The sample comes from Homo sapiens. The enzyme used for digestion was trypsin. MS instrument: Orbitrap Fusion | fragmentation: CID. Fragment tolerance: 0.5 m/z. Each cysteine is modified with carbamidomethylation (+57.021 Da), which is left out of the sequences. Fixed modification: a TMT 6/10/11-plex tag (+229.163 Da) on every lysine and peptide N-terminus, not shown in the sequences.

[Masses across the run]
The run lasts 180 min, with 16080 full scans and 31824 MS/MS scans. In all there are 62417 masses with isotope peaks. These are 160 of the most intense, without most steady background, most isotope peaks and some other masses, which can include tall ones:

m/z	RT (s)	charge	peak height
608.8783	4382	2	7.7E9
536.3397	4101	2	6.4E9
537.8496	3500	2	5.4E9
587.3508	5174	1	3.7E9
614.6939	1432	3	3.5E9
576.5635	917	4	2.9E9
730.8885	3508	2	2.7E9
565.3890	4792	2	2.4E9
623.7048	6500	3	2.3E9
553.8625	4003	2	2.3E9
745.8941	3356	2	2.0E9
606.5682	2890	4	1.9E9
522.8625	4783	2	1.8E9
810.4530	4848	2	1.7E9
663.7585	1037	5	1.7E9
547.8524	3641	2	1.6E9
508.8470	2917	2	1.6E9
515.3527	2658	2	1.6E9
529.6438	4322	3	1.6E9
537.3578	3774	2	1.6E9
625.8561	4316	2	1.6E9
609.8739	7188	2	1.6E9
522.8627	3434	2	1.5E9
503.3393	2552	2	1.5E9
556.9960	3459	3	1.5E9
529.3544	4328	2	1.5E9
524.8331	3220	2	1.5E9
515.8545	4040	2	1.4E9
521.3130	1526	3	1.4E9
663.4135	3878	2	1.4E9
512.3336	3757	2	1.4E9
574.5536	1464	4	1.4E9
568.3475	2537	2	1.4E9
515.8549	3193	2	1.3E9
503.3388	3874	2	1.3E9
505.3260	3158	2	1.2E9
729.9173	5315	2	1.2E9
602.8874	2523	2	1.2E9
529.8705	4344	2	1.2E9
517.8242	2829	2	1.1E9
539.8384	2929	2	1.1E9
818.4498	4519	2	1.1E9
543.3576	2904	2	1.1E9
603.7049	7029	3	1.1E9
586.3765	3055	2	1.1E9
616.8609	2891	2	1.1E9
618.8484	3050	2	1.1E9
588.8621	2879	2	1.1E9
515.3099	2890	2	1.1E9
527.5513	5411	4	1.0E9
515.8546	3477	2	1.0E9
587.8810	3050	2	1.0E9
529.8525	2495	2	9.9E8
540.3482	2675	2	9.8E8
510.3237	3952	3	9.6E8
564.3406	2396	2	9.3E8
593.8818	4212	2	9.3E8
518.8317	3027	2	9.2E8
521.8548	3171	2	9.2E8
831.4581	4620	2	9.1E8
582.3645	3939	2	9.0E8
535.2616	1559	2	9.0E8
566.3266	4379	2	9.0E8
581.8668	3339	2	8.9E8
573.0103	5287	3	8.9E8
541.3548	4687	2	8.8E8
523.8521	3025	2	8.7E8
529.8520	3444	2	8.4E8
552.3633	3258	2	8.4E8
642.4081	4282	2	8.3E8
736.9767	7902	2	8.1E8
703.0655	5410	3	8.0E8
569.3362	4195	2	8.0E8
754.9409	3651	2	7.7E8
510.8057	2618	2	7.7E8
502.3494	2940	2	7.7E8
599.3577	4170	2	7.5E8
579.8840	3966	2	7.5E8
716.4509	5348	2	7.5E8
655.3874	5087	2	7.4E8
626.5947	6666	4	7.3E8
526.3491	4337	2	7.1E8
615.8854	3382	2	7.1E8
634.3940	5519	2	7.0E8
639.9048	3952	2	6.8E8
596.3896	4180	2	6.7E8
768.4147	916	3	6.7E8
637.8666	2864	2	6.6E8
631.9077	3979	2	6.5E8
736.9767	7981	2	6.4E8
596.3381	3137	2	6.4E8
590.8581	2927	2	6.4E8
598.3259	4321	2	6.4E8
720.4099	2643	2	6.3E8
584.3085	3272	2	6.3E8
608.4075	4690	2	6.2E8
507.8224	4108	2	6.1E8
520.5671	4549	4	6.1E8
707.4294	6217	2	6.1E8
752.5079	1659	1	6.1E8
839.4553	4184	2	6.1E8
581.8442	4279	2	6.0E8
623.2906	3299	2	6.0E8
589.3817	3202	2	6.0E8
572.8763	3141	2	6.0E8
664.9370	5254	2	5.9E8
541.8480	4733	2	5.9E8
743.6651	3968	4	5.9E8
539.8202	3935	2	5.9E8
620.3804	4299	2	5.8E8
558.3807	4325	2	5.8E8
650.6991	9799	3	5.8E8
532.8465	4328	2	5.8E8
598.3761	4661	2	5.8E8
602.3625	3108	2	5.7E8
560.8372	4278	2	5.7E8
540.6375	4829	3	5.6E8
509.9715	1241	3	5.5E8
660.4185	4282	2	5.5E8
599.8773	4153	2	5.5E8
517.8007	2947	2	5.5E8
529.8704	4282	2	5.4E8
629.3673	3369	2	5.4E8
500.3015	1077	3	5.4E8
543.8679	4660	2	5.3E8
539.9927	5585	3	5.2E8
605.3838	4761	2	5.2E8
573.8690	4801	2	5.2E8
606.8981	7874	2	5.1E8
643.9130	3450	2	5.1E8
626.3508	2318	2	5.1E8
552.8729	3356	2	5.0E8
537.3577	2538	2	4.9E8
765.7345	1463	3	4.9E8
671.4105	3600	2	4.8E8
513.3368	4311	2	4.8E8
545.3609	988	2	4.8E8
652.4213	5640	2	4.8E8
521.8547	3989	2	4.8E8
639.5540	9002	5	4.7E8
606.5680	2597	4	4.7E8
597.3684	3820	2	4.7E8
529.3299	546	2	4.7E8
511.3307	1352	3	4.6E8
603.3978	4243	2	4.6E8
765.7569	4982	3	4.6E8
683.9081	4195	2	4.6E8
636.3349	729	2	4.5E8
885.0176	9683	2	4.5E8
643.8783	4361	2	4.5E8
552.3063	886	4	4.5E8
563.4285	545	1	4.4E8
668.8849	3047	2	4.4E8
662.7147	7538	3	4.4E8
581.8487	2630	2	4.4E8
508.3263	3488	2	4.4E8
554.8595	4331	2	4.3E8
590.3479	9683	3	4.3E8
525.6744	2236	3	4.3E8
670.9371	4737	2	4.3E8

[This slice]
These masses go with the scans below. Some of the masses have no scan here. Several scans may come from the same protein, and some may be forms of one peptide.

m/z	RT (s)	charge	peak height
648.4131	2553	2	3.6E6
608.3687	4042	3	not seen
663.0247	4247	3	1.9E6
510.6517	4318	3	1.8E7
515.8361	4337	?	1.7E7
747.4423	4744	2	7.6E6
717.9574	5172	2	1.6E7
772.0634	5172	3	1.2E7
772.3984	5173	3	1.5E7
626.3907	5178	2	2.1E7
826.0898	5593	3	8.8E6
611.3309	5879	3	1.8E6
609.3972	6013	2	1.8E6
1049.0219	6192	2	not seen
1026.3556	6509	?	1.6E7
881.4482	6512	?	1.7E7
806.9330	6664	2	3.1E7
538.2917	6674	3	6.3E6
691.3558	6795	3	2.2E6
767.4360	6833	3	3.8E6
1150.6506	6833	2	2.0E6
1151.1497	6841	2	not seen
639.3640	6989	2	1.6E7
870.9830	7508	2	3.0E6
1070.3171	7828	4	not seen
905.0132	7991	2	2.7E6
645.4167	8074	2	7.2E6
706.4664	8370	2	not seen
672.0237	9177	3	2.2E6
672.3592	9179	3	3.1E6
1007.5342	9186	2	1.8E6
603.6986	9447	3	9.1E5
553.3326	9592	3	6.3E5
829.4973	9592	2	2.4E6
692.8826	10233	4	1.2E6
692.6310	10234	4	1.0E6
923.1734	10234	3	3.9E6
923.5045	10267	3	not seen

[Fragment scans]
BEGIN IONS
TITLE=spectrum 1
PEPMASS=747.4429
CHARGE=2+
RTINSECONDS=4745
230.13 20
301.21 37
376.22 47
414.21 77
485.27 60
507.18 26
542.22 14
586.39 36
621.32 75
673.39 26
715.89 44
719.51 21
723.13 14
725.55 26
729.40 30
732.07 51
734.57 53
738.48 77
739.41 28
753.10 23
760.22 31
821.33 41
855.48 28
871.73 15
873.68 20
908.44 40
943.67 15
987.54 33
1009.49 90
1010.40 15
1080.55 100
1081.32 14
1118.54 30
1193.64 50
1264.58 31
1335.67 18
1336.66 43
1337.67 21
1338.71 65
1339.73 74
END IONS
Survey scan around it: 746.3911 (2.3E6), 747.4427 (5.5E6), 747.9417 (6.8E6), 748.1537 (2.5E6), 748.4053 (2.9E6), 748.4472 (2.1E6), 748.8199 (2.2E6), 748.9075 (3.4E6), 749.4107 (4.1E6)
Explained peaks: y1 +K (376.22), y2 +M (507.18), y3 +N (621.32), y4 +I (734.57), y5 +S (821.33), y6 +S (908.44), y7 +T (1009.49), y8 +A (1080.55), y9 +L (1193.64), b1 +A (301.21), b2 +L (414.21), b3 +A (485.27), b4 +T (586.39), b5 +S (673.39), b8 +SIN (987.54), b9 +M (1118.54), b7-H2O (855.48), p-H2O++ (738.48), y7 isotope (1010.40)
Top candidate: ALATSSINMK (prob. 0.99)

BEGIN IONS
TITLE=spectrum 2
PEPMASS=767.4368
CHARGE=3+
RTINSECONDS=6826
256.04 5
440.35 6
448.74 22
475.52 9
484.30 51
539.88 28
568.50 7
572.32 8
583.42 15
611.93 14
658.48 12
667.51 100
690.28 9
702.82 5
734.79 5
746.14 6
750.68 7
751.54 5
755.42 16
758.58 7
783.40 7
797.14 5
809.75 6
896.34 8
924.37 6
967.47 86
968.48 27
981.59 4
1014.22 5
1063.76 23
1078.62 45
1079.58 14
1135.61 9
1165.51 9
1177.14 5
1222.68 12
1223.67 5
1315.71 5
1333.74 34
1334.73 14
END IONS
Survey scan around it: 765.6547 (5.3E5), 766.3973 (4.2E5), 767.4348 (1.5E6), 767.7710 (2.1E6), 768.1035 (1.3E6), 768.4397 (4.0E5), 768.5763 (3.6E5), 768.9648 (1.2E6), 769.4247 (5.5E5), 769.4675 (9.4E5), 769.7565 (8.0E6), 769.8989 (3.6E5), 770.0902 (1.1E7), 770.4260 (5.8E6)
Explained peaks: y9 (981.59), y10 +P (1078.62), y10++ (539.88), y11 +S (1165.51), y11++ (583.42), y13 +PA (1333.74), y13++ (667.51), y14++ +A (702.82), b4 (572.32), b6 +PN (783.40), b7 +L (896.34), b7++ (448.74), b8 +A (967.47), b8++ (484.30), b10 +PA (1135.61), b10++ (568.50), b11 +S (1222.68), b11++ (611.93), b19++ (1014.22), b20++ +V (1063.76), y13-H2O (1315.71), y13-H2O++ (658.48), a6 (755.42), b8 isotope (968.48), y10 isotope (1079.58), b11 isotope (1223.67), y13 isotope (1334.73)
Top candidate: SSPAPNLAPASPGPAQLQLVR (prob. 0.90)

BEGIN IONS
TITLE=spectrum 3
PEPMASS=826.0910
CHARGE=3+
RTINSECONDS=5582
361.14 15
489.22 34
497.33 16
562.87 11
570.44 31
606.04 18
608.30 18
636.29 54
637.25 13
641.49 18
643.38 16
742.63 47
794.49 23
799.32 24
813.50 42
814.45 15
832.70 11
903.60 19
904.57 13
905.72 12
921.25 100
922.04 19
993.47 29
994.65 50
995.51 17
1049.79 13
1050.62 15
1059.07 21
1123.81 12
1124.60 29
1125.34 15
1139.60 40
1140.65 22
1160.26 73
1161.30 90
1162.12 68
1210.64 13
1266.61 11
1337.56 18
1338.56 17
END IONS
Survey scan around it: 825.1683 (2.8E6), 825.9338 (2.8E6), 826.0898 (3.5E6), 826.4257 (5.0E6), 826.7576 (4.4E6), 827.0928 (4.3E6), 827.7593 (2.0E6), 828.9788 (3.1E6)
Explained peaks: y4 (643.38), y6 +P(+15.99)G (813.50), y9 +P(+15.99)GR (1139.60), y9++ (570.44), y10 +A (1210.64), y10++ (606.04), y11++ +A (641.49), y13++ +MA (742.63), y16++ +PME (921.25), y17++ +F (994.65), b1 +M (361.14), b2 +Q (489.22), b3 +F (636.29), b6 +PME (993.47), b6++ (497.33), b7 +M (1124.60), b7++ (562.87), b9 +AA (1266.61), b10 +A (1337.56), b13++ +P(+15.99)GR (832.70), a3 (608.30), b3 isotope (637.25), y6 isotope (814.45), y9 isotope (1140.65), b10 isotope (1338.56)
Top candidate: MQFPMEMAAAP(+15.99)GRP(+15.99)GPP(+15.99)GK (prob. 0.65)

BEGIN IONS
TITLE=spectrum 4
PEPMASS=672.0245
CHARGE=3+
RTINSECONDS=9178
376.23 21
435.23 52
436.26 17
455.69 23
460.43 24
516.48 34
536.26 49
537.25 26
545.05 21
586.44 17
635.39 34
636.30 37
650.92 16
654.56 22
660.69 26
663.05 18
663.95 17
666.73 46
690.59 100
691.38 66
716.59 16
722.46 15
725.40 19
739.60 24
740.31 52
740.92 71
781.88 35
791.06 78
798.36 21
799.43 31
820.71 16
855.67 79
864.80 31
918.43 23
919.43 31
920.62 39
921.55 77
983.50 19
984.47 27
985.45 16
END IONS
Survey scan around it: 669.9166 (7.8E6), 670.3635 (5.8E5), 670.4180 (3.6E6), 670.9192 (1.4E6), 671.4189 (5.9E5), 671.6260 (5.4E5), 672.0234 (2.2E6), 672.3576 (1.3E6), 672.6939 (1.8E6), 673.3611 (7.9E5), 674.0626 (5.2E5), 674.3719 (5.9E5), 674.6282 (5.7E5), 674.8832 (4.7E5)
Explained peaks: y3 +FLR (435.23), y4 +T (536.26), y5 +V (635.39), y6 +Y (798.36), y8 +GQ (983.50), b6 (918.43), b7++ +L (516.48), b8++ +G (545.05), b10++ +QY (690.59), b11++ +V (740.31), b14++ +TFL (920.62), y3 isotope (436.26)
Top candidate: MVQQSDLGQYVTFLR (prob. 0.99)

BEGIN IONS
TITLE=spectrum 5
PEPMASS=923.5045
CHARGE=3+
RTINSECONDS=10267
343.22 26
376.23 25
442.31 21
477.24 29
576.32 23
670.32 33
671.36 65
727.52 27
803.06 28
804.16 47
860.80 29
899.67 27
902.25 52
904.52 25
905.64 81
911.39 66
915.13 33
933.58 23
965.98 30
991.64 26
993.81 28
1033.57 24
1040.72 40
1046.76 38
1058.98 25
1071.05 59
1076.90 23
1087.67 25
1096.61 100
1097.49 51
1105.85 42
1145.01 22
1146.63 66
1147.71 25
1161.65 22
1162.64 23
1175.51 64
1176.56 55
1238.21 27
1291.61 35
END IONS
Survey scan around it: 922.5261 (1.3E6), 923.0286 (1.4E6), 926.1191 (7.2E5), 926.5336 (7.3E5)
Explained peaks: y1 +K (376.23), y2 +T (477.24), y3 +V (576.32), y5 +NI (803.06), y6 +T (904.52), y7 +E (1033.57), b6 (915.13), b12++ (804.16), b17++ (1040.72), b18++ +I (1096.61), b19++ +V (1146.63)
Top candidate: NQMQIASTLLN(+0.98)YGAETNIVTK (prob. 0.30); N(+0.98)QMQIASTLLNYGAETNIVTK (prob. 0.15); NQ(+0.98)MQIASTLLNYGAETNIVTK (prob. 0.15); NQMQ(+0.98)IASTLLNYGAETNIVTK (prob. 0.15)

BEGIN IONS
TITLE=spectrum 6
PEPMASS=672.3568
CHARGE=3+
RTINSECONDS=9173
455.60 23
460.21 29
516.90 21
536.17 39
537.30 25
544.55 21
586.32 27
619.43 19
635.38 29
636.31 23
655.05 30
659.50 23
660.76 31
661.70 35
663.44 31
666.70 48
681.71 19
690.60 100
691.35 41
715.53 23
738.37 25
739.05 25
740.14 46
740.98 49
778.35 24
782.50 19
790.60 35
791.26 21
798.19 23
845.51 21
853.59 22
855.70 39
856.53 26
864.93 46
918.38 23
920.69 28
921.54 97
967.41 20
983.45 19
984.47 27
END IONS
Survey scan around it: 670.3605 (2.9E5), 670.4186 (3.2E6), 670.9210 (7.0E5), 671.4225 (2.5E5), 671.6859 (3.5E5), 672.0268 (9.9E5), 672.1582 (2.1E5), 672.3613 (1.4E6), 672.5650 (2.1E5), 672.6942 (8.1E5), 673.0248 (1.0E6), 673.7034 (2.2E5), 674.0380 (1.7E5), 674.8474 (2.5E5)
Explained peaks: y4 (536.17), y5 +V (635.38), y6 +Y (798.19), y8 +GQ (983.45), y13++ (778.35), b2 +MV (460.21), b6 (918.38), b8++ +LG (544.55), b10++ +QY (690.60), b11++ +V (740.14), b12++ +T (790.60), b14++ +FL (920.69)
Top candidate: MVQQSDLGQYVTFLR as its M+1 isotope (prob. 0.35); MVQQSDLGQ(+0.98)YVTFLR (prob. 0.30)

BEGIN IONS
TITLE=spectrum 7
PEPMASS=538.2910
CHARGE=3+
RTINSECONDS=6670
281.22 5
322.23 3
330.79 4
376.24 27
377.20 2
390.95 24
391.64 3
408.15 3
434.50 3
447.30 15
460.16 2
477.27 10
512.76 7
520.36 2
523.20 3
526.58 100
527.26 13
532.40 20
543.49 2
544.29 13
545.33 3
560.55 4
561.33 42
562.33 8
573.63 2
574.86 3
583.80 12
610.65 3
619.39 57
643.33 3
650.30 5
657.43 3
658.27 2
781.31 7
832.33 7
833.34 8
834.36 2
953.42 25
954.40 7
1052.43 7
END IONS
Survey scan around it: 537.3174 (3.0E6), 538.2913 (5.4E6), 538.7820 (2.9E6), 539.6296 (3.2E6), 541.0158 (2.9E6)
Explained peaks: y1 +K (376.24), y2 +A (447.30), y3 +N (561.33), y3++ (281.22), y4++ +V (330.79), y6 +GD (832.33), b3 +LFC (650.30), b4 +M (781.31), b6 +GD (953.42), b6++ (477.27), b7 +V (1052.43), b7++ (526.58), b8++ +N (583.80), b9++ +A (619.39), y3-NH3 (544.29), y4-NH3 (643.33), b8-H2O++ (574.86), p-H2O+++ (532.40), y1 isotope (377.20), y3-NH3 isotope (545.33), b6 isotope (954.40)
Top candidate: LFCMGDVNAK (prob. 0.99)

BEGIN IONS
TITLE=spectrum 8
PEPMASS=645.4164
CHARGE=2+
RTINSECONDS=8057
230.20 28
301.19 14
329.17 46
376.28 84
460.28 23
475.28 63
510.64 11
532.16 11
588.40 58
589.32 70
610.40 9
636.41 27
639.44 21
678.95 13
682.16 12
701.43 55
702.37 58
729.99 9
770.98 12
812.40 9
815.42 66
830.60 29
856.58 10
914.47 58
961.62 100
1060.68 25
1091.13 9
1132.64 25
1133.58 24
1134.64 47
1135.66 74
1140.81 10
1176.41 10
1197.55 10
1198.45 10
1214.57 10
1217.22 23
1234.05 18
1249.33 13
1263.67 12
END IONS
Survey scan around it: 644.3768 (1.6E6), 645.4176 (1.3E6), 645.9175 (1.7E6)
Explained peaks: y1 +K (376.28), y2 +V (475.28), y3 +L (588.40), y4 +L (701.43), y5 +E (830.60), y6 +M (961.62), b1 +V (329.17), b2 +M (460.28), b3 +E (589.32), b4 +L (702.37), b5 +L (815.42), b6 +V (914.47), a1 (301.19), p-H2O++ (636.41)
Top candidate: VMELLVK (prob. 0.99)

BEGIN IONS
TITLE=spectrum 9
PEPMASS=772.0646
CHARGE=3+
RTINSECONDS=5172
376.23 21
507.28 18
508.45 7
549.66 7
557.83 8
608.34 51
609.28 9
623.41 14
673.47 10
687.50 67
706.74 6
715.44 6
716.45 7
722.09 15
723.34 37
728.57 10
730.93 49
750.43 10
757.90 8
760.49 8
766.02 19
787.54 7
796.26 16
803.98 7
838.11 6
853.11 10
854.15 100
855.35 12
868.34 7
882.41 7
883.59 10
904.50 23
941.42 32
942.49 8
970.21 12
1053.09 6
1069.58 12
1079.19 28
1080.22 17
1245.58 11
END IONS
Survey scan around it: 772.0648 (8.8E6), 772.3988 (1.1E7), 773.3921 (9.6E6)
Explained peaks: y1 +K (376.23), y2 +M (507.28), y3 +T (608.34), y4 +D (723.34), y6 +SM (941.42), y7 +Q (1069.58), y11++ (716.45), b6 (883.59), b9++ +SSG (557.83), b10 +M (1245.58), b10++ (623.41), b11++ +Q (687.50), b12++ +S (730.93), b13++ +M (796.26), b14++ +D (854.15), b15++ +T (904.50), b16++ +M (970.21), b12-H2O++ (722.09), b13-H2O++ (787.54), p-H2O+++ (766.02), y2 isotope (508.45), y3 isotope (609.28), y6 isotope (942.49)
Top candidate: GRPMVISSGMQSMDTMK (prob. 0.99)

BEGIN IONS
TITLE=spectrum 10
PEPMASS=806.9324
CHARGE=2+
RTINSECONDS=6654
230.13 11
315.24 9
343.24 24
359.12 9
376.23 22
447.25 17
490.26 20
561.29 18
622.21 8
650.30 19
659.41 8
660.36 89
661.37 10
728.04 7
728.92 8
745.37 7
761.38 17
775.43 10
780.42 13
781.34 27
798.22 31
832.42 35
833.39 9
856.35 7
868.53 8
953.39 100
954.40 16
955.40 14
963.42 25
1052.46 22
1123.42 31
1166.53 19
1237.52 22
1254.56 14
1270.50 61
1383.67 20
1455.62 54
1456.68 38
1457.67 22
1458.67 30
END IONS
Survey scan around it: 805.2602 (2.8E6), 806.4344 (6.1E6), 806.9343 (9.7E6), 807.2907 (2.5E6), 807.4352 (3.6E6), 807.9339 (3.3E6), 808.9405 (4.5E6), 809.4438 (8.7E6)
The same neutral mass as scan 7, at another charge and at about the same time. Recurring here: scan 7's b3, b4, b6, b7, y1, y2, y3 and y6.
Explained peaks: y1 +K (376.23), y2 +A (447.25), y3 +N (561.29), y4 +V (660.36), y5 +D (775.43), y6 +G (832.42), y7 +M (963.42), y8 +C (1123.42), y9 +F (1270.50), b1 +L (343.24), b2 +F (490.26), b3 +C (650.30), b4 +M (781.34), b6 +GD (953.39), b7 +V (1052.46), b8 +N (1166.53), b9 +A (1237.52), y1-NH3 (359.12), a1 (315.24), a3 (622.21), p-H2O++ (798.22), y4 isotope (661.37), y6 isotope (833.39), b6 isotope (954.40)
Top candidate: LFCMGDVNAK (prob. 0.99)

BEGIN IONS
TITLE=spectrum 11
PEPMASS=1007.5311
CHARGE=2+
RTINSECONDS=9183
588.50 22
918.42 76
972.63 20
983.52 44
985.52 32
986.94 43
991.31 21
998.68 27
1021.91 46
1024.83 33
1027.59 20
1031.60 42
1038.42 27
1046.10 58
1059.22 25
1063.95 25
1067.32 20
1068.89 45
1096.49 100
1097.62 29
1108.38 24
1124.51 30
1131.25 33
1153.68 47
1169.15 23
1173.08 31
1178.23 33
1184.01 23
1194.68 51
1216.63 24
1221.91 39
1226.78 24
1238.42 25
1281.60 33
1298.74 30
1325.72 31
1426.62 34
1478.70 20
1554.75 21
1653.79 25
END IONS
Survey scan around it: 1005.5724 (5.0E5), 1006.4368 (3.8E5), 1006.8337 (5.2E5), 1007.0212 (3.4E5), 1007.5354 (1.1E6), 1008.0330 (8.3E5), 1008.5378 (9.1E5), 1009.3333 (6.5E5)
Explained peaks: y8 (983.52), y9 +L (1096.49), y11 +SD (1298.74), y12 +Q (1426.62), y13 +Q (1554.75), y14 +V (1653.79), b3 +MVQ (588.50), b6 +QSD (918.42), b7 +L (1031.60), b9 +GQ (1216.63), b11 +YV (1478.70), p-H2O++ (998.68), y9 isotope (1097.62)
Top candidate: MVQQSDLGQYVTFLR (prob. 0.99)

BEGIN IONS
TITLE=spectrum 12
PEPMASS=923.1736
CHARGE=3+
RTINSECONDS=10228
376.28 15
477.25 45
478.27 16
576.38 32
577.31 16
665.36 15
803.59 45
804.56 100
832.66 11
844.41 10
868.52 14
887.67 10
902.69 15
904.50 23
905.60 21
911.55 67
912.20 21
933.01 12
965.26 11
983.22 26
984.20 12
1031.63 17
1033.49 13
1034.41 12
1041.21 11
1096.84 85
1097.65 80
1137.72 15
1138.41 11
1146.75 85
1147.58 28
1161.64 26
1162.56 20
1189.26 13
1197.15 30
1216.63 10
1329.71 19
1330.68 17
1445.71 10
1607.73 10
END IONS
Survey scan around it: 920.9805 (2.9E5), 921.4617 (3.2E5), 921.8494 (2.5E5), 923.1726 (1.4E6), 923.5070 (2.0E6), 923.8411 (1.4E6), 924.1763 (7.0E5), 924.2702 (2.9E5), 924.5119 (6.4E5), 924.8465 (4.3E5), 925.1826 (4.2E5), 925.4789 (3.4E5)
Explained peaks: y1 +K (376.28), y2 +T (477.25), y3 +V (576.38), y5 +NI (803.59), y6 +T (904.50), y7 +E (1033.49), y9 +GA (1161.64), b5 (844.41), b9 (1216.63), b10 +L (1329.71), b10++ (665.36), b13++ +NYG (832.66), b16++ +AET (983.22), b18++ +NI (1096.84), y2 isotope (478.27), y3 isotope (577.31), y9 isotope (1162.56), b10 isotope (1330.68)
Top candidate: NQMQIASTLLNYGAETNIVTK (prob. 0.99)

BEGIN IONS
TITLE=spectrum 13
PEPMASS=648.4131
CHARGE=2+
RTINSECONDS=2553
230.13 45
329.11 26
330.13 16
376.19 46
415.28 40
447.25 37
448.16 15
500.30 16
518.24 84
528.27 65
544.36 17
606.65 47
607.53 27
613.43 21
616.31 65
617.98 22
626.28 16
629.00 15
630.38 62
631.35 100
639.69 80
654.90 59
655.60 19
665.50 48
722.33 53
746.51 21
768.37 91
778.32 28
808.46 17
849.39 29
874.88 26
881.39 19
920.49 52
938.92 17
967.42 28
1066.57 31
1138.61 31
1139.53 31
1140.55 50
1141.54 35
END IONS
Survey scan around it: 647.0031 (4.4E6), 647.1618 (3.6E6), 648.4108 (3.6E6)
Explained peaks: y1 +K (376.19), y2 +A (447.25), y3 +A (518.24), y4 +L (631.35), y5 +H (768.37), y6 +L (881.39), b2 +NA (415.28), b3 +L (528.27), b5 +HL (778.32), b6 +A (849.39), b7 +A (920.49), a3 or y3-H2O (500.30), p-H2O++ (639.69), y2 isotope (448.16)
Top candidate: NALHLAAK (prob. 0.99)

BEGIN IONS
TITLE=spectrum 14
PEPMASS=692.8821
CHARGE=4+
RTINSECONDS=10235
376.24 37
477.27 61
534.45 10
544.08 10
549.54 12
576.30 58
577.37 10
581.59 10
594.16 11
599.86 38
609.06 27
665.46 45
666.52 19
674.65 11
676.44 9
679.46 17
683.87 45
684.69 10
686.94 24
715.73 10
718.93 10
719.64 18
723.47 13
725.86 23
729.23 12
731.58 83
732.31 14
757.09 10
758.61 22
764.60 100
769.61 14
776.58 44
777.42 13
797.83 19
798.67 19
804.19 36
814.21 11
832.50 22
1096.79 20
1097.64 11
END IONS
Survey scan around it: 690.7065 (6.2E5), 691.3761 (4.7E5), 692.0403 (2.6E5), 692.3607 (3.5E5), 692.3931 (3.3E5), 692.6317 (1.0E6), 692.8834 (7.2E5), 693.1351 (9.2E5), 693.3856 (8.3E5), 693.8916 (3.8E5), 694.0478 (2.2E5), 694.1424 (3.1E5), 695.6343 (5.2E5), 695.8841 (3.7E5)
Explained peaks: y1 +K (376.24), y2 +T (477.27), y3 +V (576.30), y9++ (581.59), y12++ +LNY (776.58), b10++ (665.46), b12++ +NY (804.19), b13++ +G (832.50), b18++ (1096.79), y3 isotope (577.37)
Top candidate: NQMQIASTLLNYGAETNIVTK as its M+1 isotope (prob. 0.85)

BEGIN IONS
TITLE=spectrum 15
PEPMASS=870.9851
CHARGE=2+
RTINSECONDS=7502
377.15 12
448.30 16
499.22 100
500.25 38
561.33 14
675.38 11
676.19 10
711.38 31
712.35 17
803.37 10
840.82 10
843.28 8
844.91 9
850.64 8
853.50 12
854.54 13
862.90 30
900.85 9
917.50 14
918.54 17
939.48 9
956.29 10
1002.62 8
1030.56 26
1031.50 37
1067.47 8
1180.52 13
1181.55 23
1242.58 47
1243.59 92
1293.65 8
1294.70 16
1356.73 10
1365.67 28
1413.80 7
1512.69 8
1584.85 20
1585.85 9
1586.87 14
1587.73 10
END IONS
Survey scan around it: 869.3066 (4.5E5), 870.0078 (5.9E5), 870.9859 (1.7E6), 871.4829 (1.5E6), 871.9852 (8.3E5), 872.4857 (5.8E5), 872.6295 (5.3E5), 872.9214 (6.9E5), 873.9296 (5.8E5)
Explained peaks: y5 (499.22), y7 +PD (711.38), y11 (1180.52), y12 +L (1293.65), b1 +F (377.15), b2 +A (448.30), b3 +L (561.33), b4 +N (675.38), b5 +Q (803.37), b6 +N (917.50), b7 +L (1030.56), b9 +PD (1242.58), p-NH3++ (862.90), y5 isotope (500.25), y7 isotope (712.35)
Top candidate: FALNQNLPDLGGPR (prob. 0.99)

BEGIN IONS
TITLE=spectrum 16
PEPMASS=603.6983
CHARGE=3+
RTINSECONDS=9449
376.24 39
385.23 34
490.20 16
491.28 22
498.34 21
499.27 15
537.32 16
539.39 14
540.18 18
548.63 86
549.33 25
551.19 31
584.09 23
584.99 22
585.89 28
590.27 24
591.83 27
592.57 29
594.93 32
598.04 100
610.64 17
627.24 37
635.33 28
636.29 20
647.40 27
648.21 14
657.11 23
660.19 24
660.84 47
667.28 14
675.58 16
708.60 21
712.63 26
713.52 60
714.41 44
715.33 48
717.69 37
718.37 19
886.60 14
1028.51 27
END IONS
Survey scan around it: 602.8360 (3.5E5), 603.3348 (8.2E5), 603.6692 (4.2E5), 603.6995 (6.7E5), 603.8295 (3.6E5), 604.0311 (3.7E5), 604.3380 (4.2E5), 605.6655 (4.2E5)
Explained peaks: y3 +PLR (385.23), y4 +L (498.34), y5 +E (627.24), b8++ (548.63), b9++ +S (591.83), b8-H2O++ (539.39), b10-H2O++ (647.40), p-H2O+++ (598.04)
Top candidate: LNLLQGQVSELPLR (prob. 0.90)

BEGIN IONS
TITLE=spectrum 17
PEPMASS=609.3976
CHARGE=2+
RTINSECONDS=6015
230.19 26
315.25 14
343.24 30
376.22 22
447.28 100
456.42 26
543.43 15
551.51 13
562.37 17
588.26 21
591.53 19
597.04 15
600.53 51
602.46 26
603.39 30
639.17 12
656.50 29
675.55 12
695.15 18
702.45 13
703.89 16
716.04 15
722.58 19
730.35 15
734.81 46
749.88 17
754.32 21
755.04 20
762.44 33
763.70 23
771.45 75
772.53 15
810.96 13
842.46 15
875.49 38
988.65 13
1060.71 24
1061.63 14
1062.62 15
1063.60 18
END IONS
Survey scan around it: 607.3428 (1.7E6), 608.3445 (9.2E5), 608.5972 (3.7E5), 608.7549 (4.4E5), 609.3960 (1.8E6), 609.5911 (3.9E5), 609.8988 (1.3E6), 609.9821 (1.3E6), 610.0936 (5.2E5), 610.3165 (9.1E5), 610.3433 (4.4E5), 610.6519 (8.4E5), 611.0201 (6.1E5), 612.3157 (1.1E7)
Explained peaks: y1 +K (376.22), y2 +A (447.28), y3 +D (562.37), y4 +L (675.55), y5 +S (762.44), y6 +I (875.49), b1 +I (343.24), b2 +I (456.42), b3 +S (543.43), b4 +L (656.50), b5 +D (771.45), b6 +A (842.46), a1 (315.25), p-H2O++ (600.53), b5 isotope (772.53)
Top candidate: IISLDAK (prob. 0.99)

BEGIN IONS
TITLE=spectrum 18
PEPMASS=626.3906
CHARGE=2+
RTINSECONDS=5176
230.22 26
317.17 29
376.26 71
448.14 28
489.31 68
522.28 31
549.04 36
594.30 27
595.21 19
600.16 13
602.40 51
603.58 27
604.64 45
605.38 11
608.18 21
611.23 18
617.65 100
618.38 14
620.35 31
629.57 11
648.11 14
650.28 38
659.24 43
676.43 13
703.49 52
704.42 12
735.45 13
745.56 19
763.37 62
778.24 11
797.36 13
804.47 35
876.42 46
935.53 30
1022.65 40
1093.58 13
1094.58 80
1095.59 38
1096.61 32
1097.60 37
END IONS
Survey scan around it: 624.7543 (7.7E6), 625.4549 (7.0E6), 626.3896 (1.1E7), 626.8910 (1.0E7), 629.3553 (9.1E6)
Explained peaks: y1 +K (376.26), y2 +L (489.31), y3 +I (602.40), y4 +T (703.49), y5 +T (804.47), y6 +M (935.53), b1 +S (317.17), b2 +M (448.14), b4 +TT (650.28), b5 +I (763.37), b6 +L (876.42), p-H2O++ (617.65), p-NH3++ (618.38), y3 isotope (603.58), y4 isotope (704.42)
Top candidate: SMTTILK (prob. 0.99)

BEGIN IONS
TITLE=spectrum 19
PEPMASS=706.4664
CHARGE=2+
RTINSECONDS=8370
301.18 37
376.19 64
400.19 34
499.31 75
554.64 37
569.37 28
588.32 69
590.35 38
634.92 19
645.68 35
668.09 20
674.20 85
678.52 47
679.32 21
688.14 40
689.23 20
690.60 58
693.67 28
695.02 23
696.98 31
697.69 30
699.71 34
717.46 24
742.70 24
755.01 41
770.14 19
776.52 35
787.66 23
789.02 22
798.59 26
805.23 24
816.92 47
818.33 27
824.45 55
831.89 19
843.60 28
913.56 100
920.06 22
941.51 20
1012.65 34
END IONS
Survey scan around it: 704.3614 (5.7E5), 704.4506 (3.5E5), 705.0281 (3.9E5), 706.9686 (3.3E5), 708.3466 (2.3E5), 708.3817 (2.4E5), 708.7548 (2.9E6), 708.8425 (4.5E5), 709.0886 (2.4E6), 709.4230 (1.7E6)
Explained peaks: y1 +K (376.19), y4 +DLL (717.46), y6 +PV (913.56), y7 +V (1012.65), b1 +A (301.18), b2 +V (400.19), b3 +V (499.31), y5-H2O (798.59), p-H2O++ (697.69)
Top candidate: AVVPVDLLK (prob. 0.98)

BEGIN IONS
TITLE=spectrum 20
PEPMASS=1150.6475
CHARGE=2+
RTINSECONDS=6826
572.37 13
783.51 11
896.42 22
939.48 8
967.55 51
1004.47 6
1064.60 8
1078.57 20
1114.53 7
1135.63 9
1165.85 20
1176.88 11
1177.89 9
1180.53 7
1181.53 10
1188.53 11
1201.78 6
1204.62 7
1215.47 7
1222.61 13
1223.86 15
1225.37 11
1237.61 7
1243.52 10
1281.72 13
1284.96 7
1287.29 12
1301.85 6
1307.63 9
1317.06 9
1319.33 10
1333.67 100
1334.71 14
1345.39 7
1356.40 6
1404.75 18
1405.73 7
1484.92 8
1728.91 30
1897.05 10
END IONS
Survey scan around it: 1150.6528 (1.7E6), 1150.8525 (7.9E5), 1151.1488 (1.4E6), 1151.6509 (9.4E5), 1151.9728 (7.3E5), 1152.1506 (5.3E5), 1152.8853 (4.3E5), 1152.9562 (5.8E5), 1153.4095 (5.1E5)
The same neutral mass as scan 2, in a different charge state and at about the same time. Shared peaks include that scan's b4, b6, b7, b8, b10, b11, y10 and y13.
Explained peaks: y10 (1078.57), y13 +PAS (1333.67), y14 +A (1404.75), y17 +PNL (1728.91), y19 +PA (1897.05), b4 (572.37), b6 +PN (783.51), b7 +L (896.42), b8 +A (967.55), b9 +P (1064.60), b10 +A (1135.63), b11 +S (1222.61), b11-H2O (1204.62), b12-H2O (1301.85), a8 (939.48), y13 isotope (1334.71), y14 isotope (1405.73)
Top candidate: SSPAPNLAPASPGPAQLQLVR (prob. 0.90)

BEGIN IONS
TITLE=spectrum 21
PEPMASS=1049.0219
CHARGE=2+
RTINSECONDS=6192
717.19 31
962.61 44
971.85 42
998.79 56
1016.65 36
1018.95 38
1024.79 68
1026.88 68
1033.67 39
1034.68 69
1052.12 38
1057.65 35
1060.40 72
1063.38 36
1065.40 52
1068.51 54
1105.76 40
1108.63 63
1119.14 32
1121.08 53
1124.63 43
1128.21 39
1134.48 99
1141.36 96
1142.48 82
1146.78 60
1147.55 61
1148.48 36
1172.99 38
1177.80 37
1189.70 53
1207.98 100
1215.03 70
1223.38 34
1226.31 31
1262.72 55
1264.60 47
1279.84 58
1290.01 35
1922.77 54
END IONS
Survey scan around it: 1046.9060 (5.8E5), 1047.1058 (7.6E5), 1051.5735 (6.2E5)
Explained peaks: no ion series assigned
Top candidate: no reliable match

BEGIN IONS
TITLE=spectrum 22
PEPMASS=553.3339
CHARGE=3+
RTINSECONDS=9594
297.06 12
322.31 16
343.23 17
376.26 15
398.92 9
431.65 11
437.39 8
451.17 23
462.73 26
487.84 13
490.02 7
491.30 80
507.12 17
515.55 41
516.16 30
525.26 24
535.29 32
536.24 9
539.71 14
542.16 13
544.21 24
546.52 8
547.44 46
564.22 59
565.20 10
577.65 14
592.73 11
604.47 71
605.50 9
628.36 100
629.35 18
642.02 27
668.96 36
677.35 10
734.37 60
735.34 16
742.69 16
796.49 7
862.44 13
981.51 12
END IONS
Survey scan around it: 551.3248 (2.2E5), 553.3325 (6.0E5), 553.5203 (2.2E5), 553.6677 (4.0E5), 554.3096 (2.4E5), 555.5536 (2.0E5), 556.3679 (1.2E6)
Explained peaks: y3 +EFR (451.17), y4 +I (564.22), y5 +L (677.35), y6 +G (734.37), y7 +Q (862.44), y7++ (431.65), y9++ +PA (515.55), b4 (628.36), b6 +PA (796.49), b6++ (398.92), b7++ +Q (462.73), b8 +G (981.51), b8++ (491.30), b10++ +LI (604.47), b11++ +E (668.96), b12++ +F (742.69), p-H2O+++ (547.44), y4 isotope (565.20), b4 isotope (629.35), y6 isotope (735.34)
Top candidate: TIALPAQGLIEFR (prob. 0.99)

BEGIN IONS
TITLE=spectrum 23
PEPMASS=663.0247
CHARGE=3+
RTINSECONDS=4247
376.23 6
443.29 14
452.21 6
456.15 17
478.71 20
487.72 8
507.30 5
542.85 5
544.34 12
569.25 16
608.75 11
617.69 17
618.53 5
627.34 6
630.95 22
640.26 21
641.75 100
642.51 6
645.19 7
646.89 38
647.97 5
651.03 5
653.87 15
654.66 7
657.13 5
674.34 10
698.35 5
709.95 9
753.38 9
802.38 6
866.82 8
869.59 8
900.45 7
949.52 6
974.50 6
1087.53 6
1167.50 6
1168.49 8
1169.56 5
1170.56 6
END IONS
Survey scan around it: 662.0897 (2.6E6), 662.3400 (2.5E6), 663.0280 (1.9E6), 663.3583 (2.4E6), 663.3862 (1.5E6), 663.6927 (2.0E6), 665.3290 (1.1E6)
Explained peaks: y4 (456.15), y5 +I (569.25), y6 +A (640.26), y7 +L (753.38), y8 +M(+15.99) (900.45), y9++ +L (507.30), y10++ +A (542.85), b5 (674.34), b6 +Q (802.38), b8 +TA (974.50), b8++ (487.72), b9 +L (1087.53), b9++ (544.34), b10++ +M(+15.99) (617.69), b12++ +LA (709.95), b8-H2O++ (478.71), b10-H2O++ (608.75), b15-H2O++ (869.59)
Top candidate: ASQTGQTALM(+15.99)LAISHGR (prob. 0.99)

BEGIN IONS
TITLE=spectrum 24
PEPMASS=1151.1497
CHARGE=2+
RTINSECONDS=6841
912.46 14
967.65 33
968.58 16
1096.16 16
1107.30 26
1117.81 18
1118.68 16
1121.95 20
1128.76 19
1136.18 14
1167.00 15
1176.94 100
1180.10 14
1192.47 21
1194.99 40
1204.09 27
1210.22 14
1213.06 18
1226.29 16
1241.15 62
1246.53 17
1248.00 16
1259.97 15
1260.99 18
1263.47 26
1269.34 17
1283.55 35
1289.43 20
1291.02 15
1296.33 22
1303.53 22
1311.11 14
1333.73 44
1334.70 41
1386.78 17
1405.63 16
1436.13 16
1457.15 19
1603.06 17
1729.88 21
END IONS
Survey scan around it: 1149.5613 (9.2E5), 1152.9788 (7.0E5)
Explained peaks: y13 (1333.73), b8 (967.65), y14-H2O (1386.78), b8 isotope (968.58), y13 isotope (1334.70)
Top candidate: SSPAPNLAPASPGPAQLQLVR as its M+1 isotope (prob. 0.30); SSPAPNLAPASPGPAQLQ(+0.98)LVR (prob. 0.05)

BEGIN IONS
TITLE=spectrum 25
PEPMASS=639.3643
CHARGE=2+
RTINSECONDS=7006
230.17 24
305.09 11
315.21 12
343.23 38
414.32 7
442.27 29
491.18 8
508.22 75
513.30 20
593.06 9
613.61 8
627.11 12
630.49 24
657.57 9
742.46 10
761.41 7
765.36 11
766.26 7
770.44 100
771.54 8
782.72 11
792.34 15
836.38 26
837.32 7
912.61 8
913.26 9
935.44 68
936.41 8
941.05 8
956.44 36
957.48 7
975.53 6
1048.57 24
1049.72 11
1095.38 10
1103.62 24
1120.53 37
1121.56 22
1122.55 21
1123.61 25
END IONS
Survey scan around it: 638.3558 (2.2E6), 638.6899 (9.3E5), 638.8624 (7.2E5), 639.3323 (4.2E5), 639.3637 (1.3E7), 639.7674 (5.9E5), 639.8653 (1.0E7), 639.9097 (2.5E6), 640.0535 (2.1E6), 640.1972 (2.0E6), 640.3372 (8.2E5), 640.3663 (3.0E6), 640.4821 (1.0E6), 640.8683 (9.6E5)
Explained peaks: y3 +WFR (508.22), y5 +QE (765.36), y6 +A (836.38), y7 +V (935.44), b1 +L (343.23), b2 +V (442.27), b3 +A (513.30), b5 +QE (770.44), b6 +W (956.44), b7 +F (1103.62), y2-NH3 (305.09), y3-NH3 (491.18), a1 (315.21), a2 (414.32), a5 (742.46), p-H2O++ (630.49), b5 isotope (771.54), y6 isotope (837.32), y7 isotope (936.41), b6 isotope (957.48)
Top candidate: LVAQEWFR (prob. 0.99)

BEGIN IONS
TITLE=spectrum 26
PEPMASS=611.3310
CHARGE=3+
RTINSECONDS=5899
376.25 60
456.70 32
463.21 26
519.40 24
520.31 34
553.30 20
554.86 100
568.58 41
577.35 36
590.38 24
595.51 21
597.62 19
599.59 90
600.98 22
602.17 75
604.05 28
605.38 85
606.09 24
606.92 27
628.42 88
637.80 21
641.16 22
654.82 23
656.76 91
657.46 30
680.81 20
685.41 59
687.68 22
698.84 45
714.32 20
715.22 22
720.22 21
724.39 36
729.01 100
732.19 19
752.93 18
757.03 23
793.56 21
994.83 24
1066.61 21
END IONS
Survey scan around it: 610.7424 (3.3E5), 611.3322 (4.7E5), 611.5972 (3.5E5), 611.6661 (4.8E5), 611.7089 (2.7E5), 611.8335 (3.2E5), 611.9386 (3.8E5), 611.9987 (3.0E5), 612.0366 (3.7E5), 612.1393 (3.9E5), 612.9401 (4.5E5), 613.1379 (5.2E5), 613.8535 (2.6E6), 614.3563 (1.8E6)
Explained peaks: y1 +K (376.25), y2 +S (463.21), y3 +G (520.31), y4 +G (577.35), y5 +F (724.39), b8++ (519.40), b9++ +A (554.86), b10++ +F (628.42), b11++ +G (656.76), b12++ +G (685.41), b13++ +S (729.01), p-H2O+++ (605.38)
Top candidate: SAGMYQGLAFGGSK (prob. 0.90)

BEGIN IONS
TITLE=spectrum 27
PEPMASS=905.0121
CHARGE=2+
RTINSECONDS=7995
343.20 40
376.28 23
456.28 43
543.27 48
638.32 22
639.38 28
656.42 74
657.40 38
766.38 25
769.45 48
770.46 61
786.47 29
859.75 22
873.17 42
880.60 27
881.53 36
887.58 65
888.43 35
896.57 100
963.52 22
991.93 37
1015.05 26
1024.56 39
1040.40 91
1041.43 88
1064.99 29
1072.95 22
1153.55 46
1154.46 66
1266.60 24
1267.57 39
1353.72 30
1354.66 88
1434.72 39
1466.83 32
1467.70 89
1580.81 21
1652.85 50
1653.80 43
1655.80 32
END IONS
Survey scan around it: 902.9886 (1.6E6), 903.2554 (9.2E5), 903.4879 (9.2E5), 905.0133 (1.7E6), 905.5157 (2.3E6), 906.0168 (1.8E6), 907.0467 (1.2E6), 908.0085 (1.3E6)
Explained peaks: y1 +K (376.28), y5 (766.38), y6 +N (880.60), y7 +C (1040.40), y8 +I (1153.55), y9 +L (1266.60), y10 +S (1353.72), y11 +L (1466.83), b1 +I (343.20), b2 +L (456.28), b3 +S (543.27), b4 +L (656.42), b5 +I (769.45), b4-H2O (638.32), b4-NH3 (639.38), b4 isotope (657.40)
Top candidate: ILSLICNSSSEK (prob. 0.99)

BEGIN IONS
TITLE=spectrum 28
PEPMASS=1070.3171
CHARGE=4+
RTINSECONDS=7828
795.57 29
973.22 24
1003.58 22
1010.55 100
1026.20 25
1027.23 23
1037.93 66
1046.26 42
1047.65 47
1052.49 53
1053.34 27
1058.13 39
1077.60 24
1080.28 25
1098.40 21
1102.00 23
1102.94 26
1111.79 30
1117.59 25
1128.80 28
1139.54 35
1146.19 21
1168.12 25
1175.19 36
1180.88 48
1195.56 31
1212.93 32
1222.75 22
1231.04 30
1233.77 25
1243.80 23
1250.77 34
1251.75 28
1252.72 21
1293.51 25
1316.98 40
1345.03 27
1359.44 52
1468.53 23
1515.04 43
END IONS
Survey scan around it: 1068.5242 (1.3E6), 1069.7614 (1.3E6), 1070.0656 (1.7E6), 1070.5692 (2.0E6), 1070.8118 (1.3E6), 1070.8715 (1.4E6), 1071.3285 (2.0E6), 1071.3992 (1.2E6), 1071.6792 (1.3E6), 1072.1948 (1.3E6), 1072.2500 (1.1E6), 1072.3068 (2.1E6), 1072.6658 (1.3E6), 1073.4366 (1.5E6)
Explained peaks: no ion series assigned
Top candidate: no peptide assigned

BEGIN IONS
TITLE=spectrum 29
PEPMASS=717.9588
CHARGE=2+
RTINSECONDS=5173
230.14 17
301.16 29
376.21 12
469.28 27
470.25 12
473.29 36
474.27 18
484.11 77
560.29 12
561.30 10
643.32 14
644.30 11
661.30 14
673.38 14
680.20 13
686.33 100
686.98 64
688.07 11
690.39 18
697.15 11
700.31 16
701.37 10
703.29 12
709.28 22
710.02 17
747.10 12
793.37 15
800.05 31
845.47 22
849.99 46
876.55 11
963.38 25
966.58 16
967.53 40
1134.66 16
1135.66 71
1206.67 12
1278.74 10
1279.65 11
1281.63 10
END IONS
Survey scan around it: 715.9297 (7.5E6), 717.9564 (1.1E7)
Explained peaks: y1 +K (376.21), y2 +P (473.29), y3 +S (560.29), y4 +L (673.38), y7 +PPV (966.58), y7++ (484.11), y9 +PA (1134.66), b1 +A (301.16), b3 +PA (469.28), b3 isotope (470.25)
Top candidate: APAPPVLSPK (prob. 0.99)

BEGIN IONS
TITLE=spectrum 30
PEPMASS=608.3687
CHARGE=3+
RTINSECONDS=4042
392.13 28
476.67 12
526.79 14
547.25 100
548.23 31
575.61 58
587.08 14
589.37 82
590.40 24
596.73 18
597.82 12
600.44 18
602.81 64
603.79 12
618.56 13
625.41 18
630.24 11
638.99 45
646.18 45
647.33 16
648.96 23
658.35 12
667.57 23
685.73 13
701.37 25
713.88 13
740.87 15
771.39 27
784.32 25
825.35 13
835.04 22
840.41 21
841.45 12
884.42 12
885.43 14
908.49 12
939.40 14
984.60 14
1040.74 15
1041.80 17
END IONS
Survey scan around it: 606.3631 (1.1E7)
Explained peaks: y3 +GNK (547.25), y4 +V (646.18), y5++ +H (392.13), y6 +G (840.41), y7 +V (939.40), y8++ +I (526.79), b4 (658.35), b5 +L (771.39), b6 +I (884.42), b9++ +VGH (589.37), b10++ +V (638.99), b11++ +G (667.57), y3 isotope (548.23), y6 isotope (841.45)
Top candidate: QTAQLIVGHVGNK (prob. 0.99)

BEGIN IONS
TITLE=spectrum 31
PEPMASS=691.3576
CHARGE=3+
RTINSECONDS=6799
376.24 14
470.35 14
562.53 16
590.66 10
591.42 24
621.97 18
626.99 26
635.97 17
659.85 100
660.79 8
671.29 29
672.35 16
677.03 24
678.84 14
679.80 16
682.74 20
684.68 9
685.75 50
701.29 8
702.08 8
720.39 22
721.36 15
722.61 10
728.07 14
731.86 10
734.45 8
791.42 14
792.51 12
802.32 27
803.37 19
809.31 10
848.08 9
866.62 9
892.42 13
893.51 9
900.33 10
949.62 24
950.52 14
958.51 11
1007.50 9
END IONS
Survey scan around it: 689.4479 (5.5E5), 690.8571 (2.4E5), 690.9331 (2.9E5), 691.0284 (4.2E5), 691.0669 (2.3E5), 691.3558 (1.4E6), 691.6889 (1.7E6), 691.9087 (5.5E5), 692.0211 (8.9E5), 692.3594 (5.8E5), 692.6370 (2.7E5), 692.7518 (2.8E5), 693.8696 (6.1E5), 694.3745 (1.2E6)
Explained peaks: y5 (671.29), y6 +M (802.32), y7++ +H (470.35), y9++ +PS (562.53), y10++ +G (590.66), y12++ +AT (677.03), b3 +LTF (591.42), b4 +E (720.39), b5 +A (791.42), b6 +T (892.42), b10++ (635.97), b11++ +M (701.29), b10-H2O++ (626.99), b15++ or b7 (949.62), p-H2O+++ (685.75), y5 isotope (672.35), b6 isotope (893.51)
Top candidate: LTFEATGPSHMSFYVR (prob. 0.90)

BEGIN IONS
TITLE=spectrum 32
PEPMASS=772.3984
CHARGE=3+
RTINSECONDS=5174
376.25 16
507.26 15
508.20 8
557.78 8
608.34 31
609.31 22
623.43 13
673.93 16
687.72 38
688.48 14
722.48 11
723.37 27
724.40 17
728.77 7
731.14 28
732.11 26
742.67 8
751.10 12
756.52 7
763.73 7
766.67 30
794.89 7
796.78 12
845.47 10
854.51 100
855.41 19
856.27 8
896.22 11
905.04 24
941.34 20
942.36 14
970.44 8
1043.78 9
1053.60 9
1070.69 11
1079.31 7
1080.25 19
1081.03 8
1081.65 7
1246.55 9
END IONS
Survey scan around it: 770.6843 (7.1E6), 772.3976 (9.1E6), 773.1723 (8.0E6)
Explained peaks: y1 +K (376.25), y2 +M (507.26), y3 +T (608.34), y4 +D (723.37), y6 +SM (941.34), b9++ (557.78), b10++ +M (623.43), b11++ +Q (687.72), b12++ +S (731.14), b13++ +M (796.78), y12-H2O++ (763.73), y4 isotope (724.40), y6 isotope (942.36)
Top candidate: GRPMVISSGMQSMDTMK as its M+1 isotope (prob. 0.70); GRPMVISSGMQ(+0.98)SMDTMK (prob. 0.10)

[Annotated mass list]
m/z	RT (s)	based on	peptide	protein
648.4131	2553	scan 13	NALHLAAK	ANK2 (or a close relative)
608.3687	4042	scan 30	QTAQLIVGHVGNK	FAM120C
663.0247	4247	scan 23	ASQTGQTALM(+15.99)LAISHGR	KANK3
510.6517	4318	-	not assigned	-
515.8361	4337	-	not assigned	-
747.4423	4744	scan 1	ALATSSINMK	EHBP1
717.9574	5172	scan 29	APAPPVLSPK	EHBP1
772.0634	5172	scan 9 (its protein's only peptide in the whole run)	GRPMVISSGMQSMDTMK	NANS (rests on one peptide)
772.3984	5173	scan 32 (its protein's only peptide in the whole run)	GRPMVISSGMQSMDTMK as its M+1 isotope (uncertain)	NANS (rests on one peptide)
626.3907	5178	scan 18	SMTTILK	DOCK9
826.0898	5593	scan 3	MQFPMEMAAAP(+15.99)GRP(+15.99)GPP(+15.99)GK (uncertain)	COL16A1, if the peptide is right
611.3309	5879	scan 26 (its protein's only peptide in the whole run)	SAGMYQGLAFGGSK	DKK2 (rests on one peptide)
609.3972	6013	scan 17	IISLDAK	EPRS1
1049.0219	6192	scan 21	not assigned	-
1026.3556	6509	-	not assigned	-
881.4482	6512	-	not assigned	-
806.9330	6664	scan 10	LFCMGDVNAK	KANK3
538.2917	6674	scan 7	LFCMGDVNAK	KANK3
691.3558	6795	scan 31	LTFEATGPSHMSFYVR	ERMP1
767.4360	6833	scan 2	SSPAPNLAPASPGPAQLQLVR	KANK3
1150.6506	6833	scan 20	SSPAPNLAPASPGPAQLQLVR	KANK3
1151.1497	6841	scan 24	SSPAPNLAPASPGPAQLQLVR as its M+1 isotope (only a guess)	KANK3, if the peptide is right
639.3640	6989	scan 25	LVAQEWFR	KANK3
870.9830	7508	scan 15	FALNQNLPDLGGPR	KANK3
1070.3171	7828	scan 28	not assigned	-
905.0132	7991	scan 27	ILSLICNSSSEK	PLAA
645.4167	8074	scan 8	VMELLVK	ANK2
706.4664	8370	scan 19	AVVPVDLLK	FAM120C
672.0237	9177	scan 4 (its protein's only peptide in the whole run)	MVQQSDLGQYVTFLR	ALG2 (rests on one peptide)
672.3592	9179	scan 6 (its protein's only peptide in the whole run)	MVQQSDLGQYVTFLR as its M+1 isotope (only a guess)	ALG2, if the peptide is right (rests on one peptide)
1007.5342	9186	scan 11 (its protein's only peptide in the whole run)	MVQQSDLGQYVTFLR	ALG2 (rests on one peptide)
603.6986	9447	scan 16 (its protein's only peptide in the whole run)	LNLLQGQVSELPLR	MRNIP (rests on one peptide)
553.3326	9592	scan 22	TIALPAQGLIEFR	PURA (or a close relative)
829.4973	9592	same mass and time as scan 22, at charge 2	TIALPAQGLIEFR	PURA (or a close relative)
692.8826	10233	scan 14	NQMQIASTLLNYGAETNIVTK as its M+1 isotope	ANK2
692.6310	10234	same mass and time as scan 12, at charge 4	NQMQIASTLLNYGAETNIVTK	ANK2
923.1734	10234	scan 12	NQMQIASTLLNYGAETNIVTK	ANK2
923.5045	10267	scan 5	NQMQIASTLLN(+0.98)YGAETNIVTK (only a guess)	ANK2, if the peptide is right

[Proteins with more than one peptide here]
- Scans 1 and 29: 2 peptides of EH domain-binding protein 1 (EHBP1, Q8NDI1). These scans cover residues 113-122 and 401-410 of its 1231 residues.
- Scans 2, 7, 10, 15, 20, 23 and 25: 5 peptides of KN motif and ankyrin repeat domain-containing protein 3 (KANK3, Q6NY19). These scans cover residues 4-17, 167-187, 578-585 and 682-708 of its 821 residues. Scan 24 may belong here too.
- Scans 8, 12, 13 and 14: 3 peptides of Ankyrin-2 (ANK2, Q01484). These scans cover residues 66-73, 413-419 and 640-660 of its 3957 residues. 1 of the peptides could also come from a close relative. Scan 5 may belong here too.
- Scans 19 and 30: 2 peptides of Constitutive coactivator of PPAR-gamma-like protein 2 (FAM120C, Q9NX05). These scans cover residues 17-25 and 192-204 of its 1096 residues.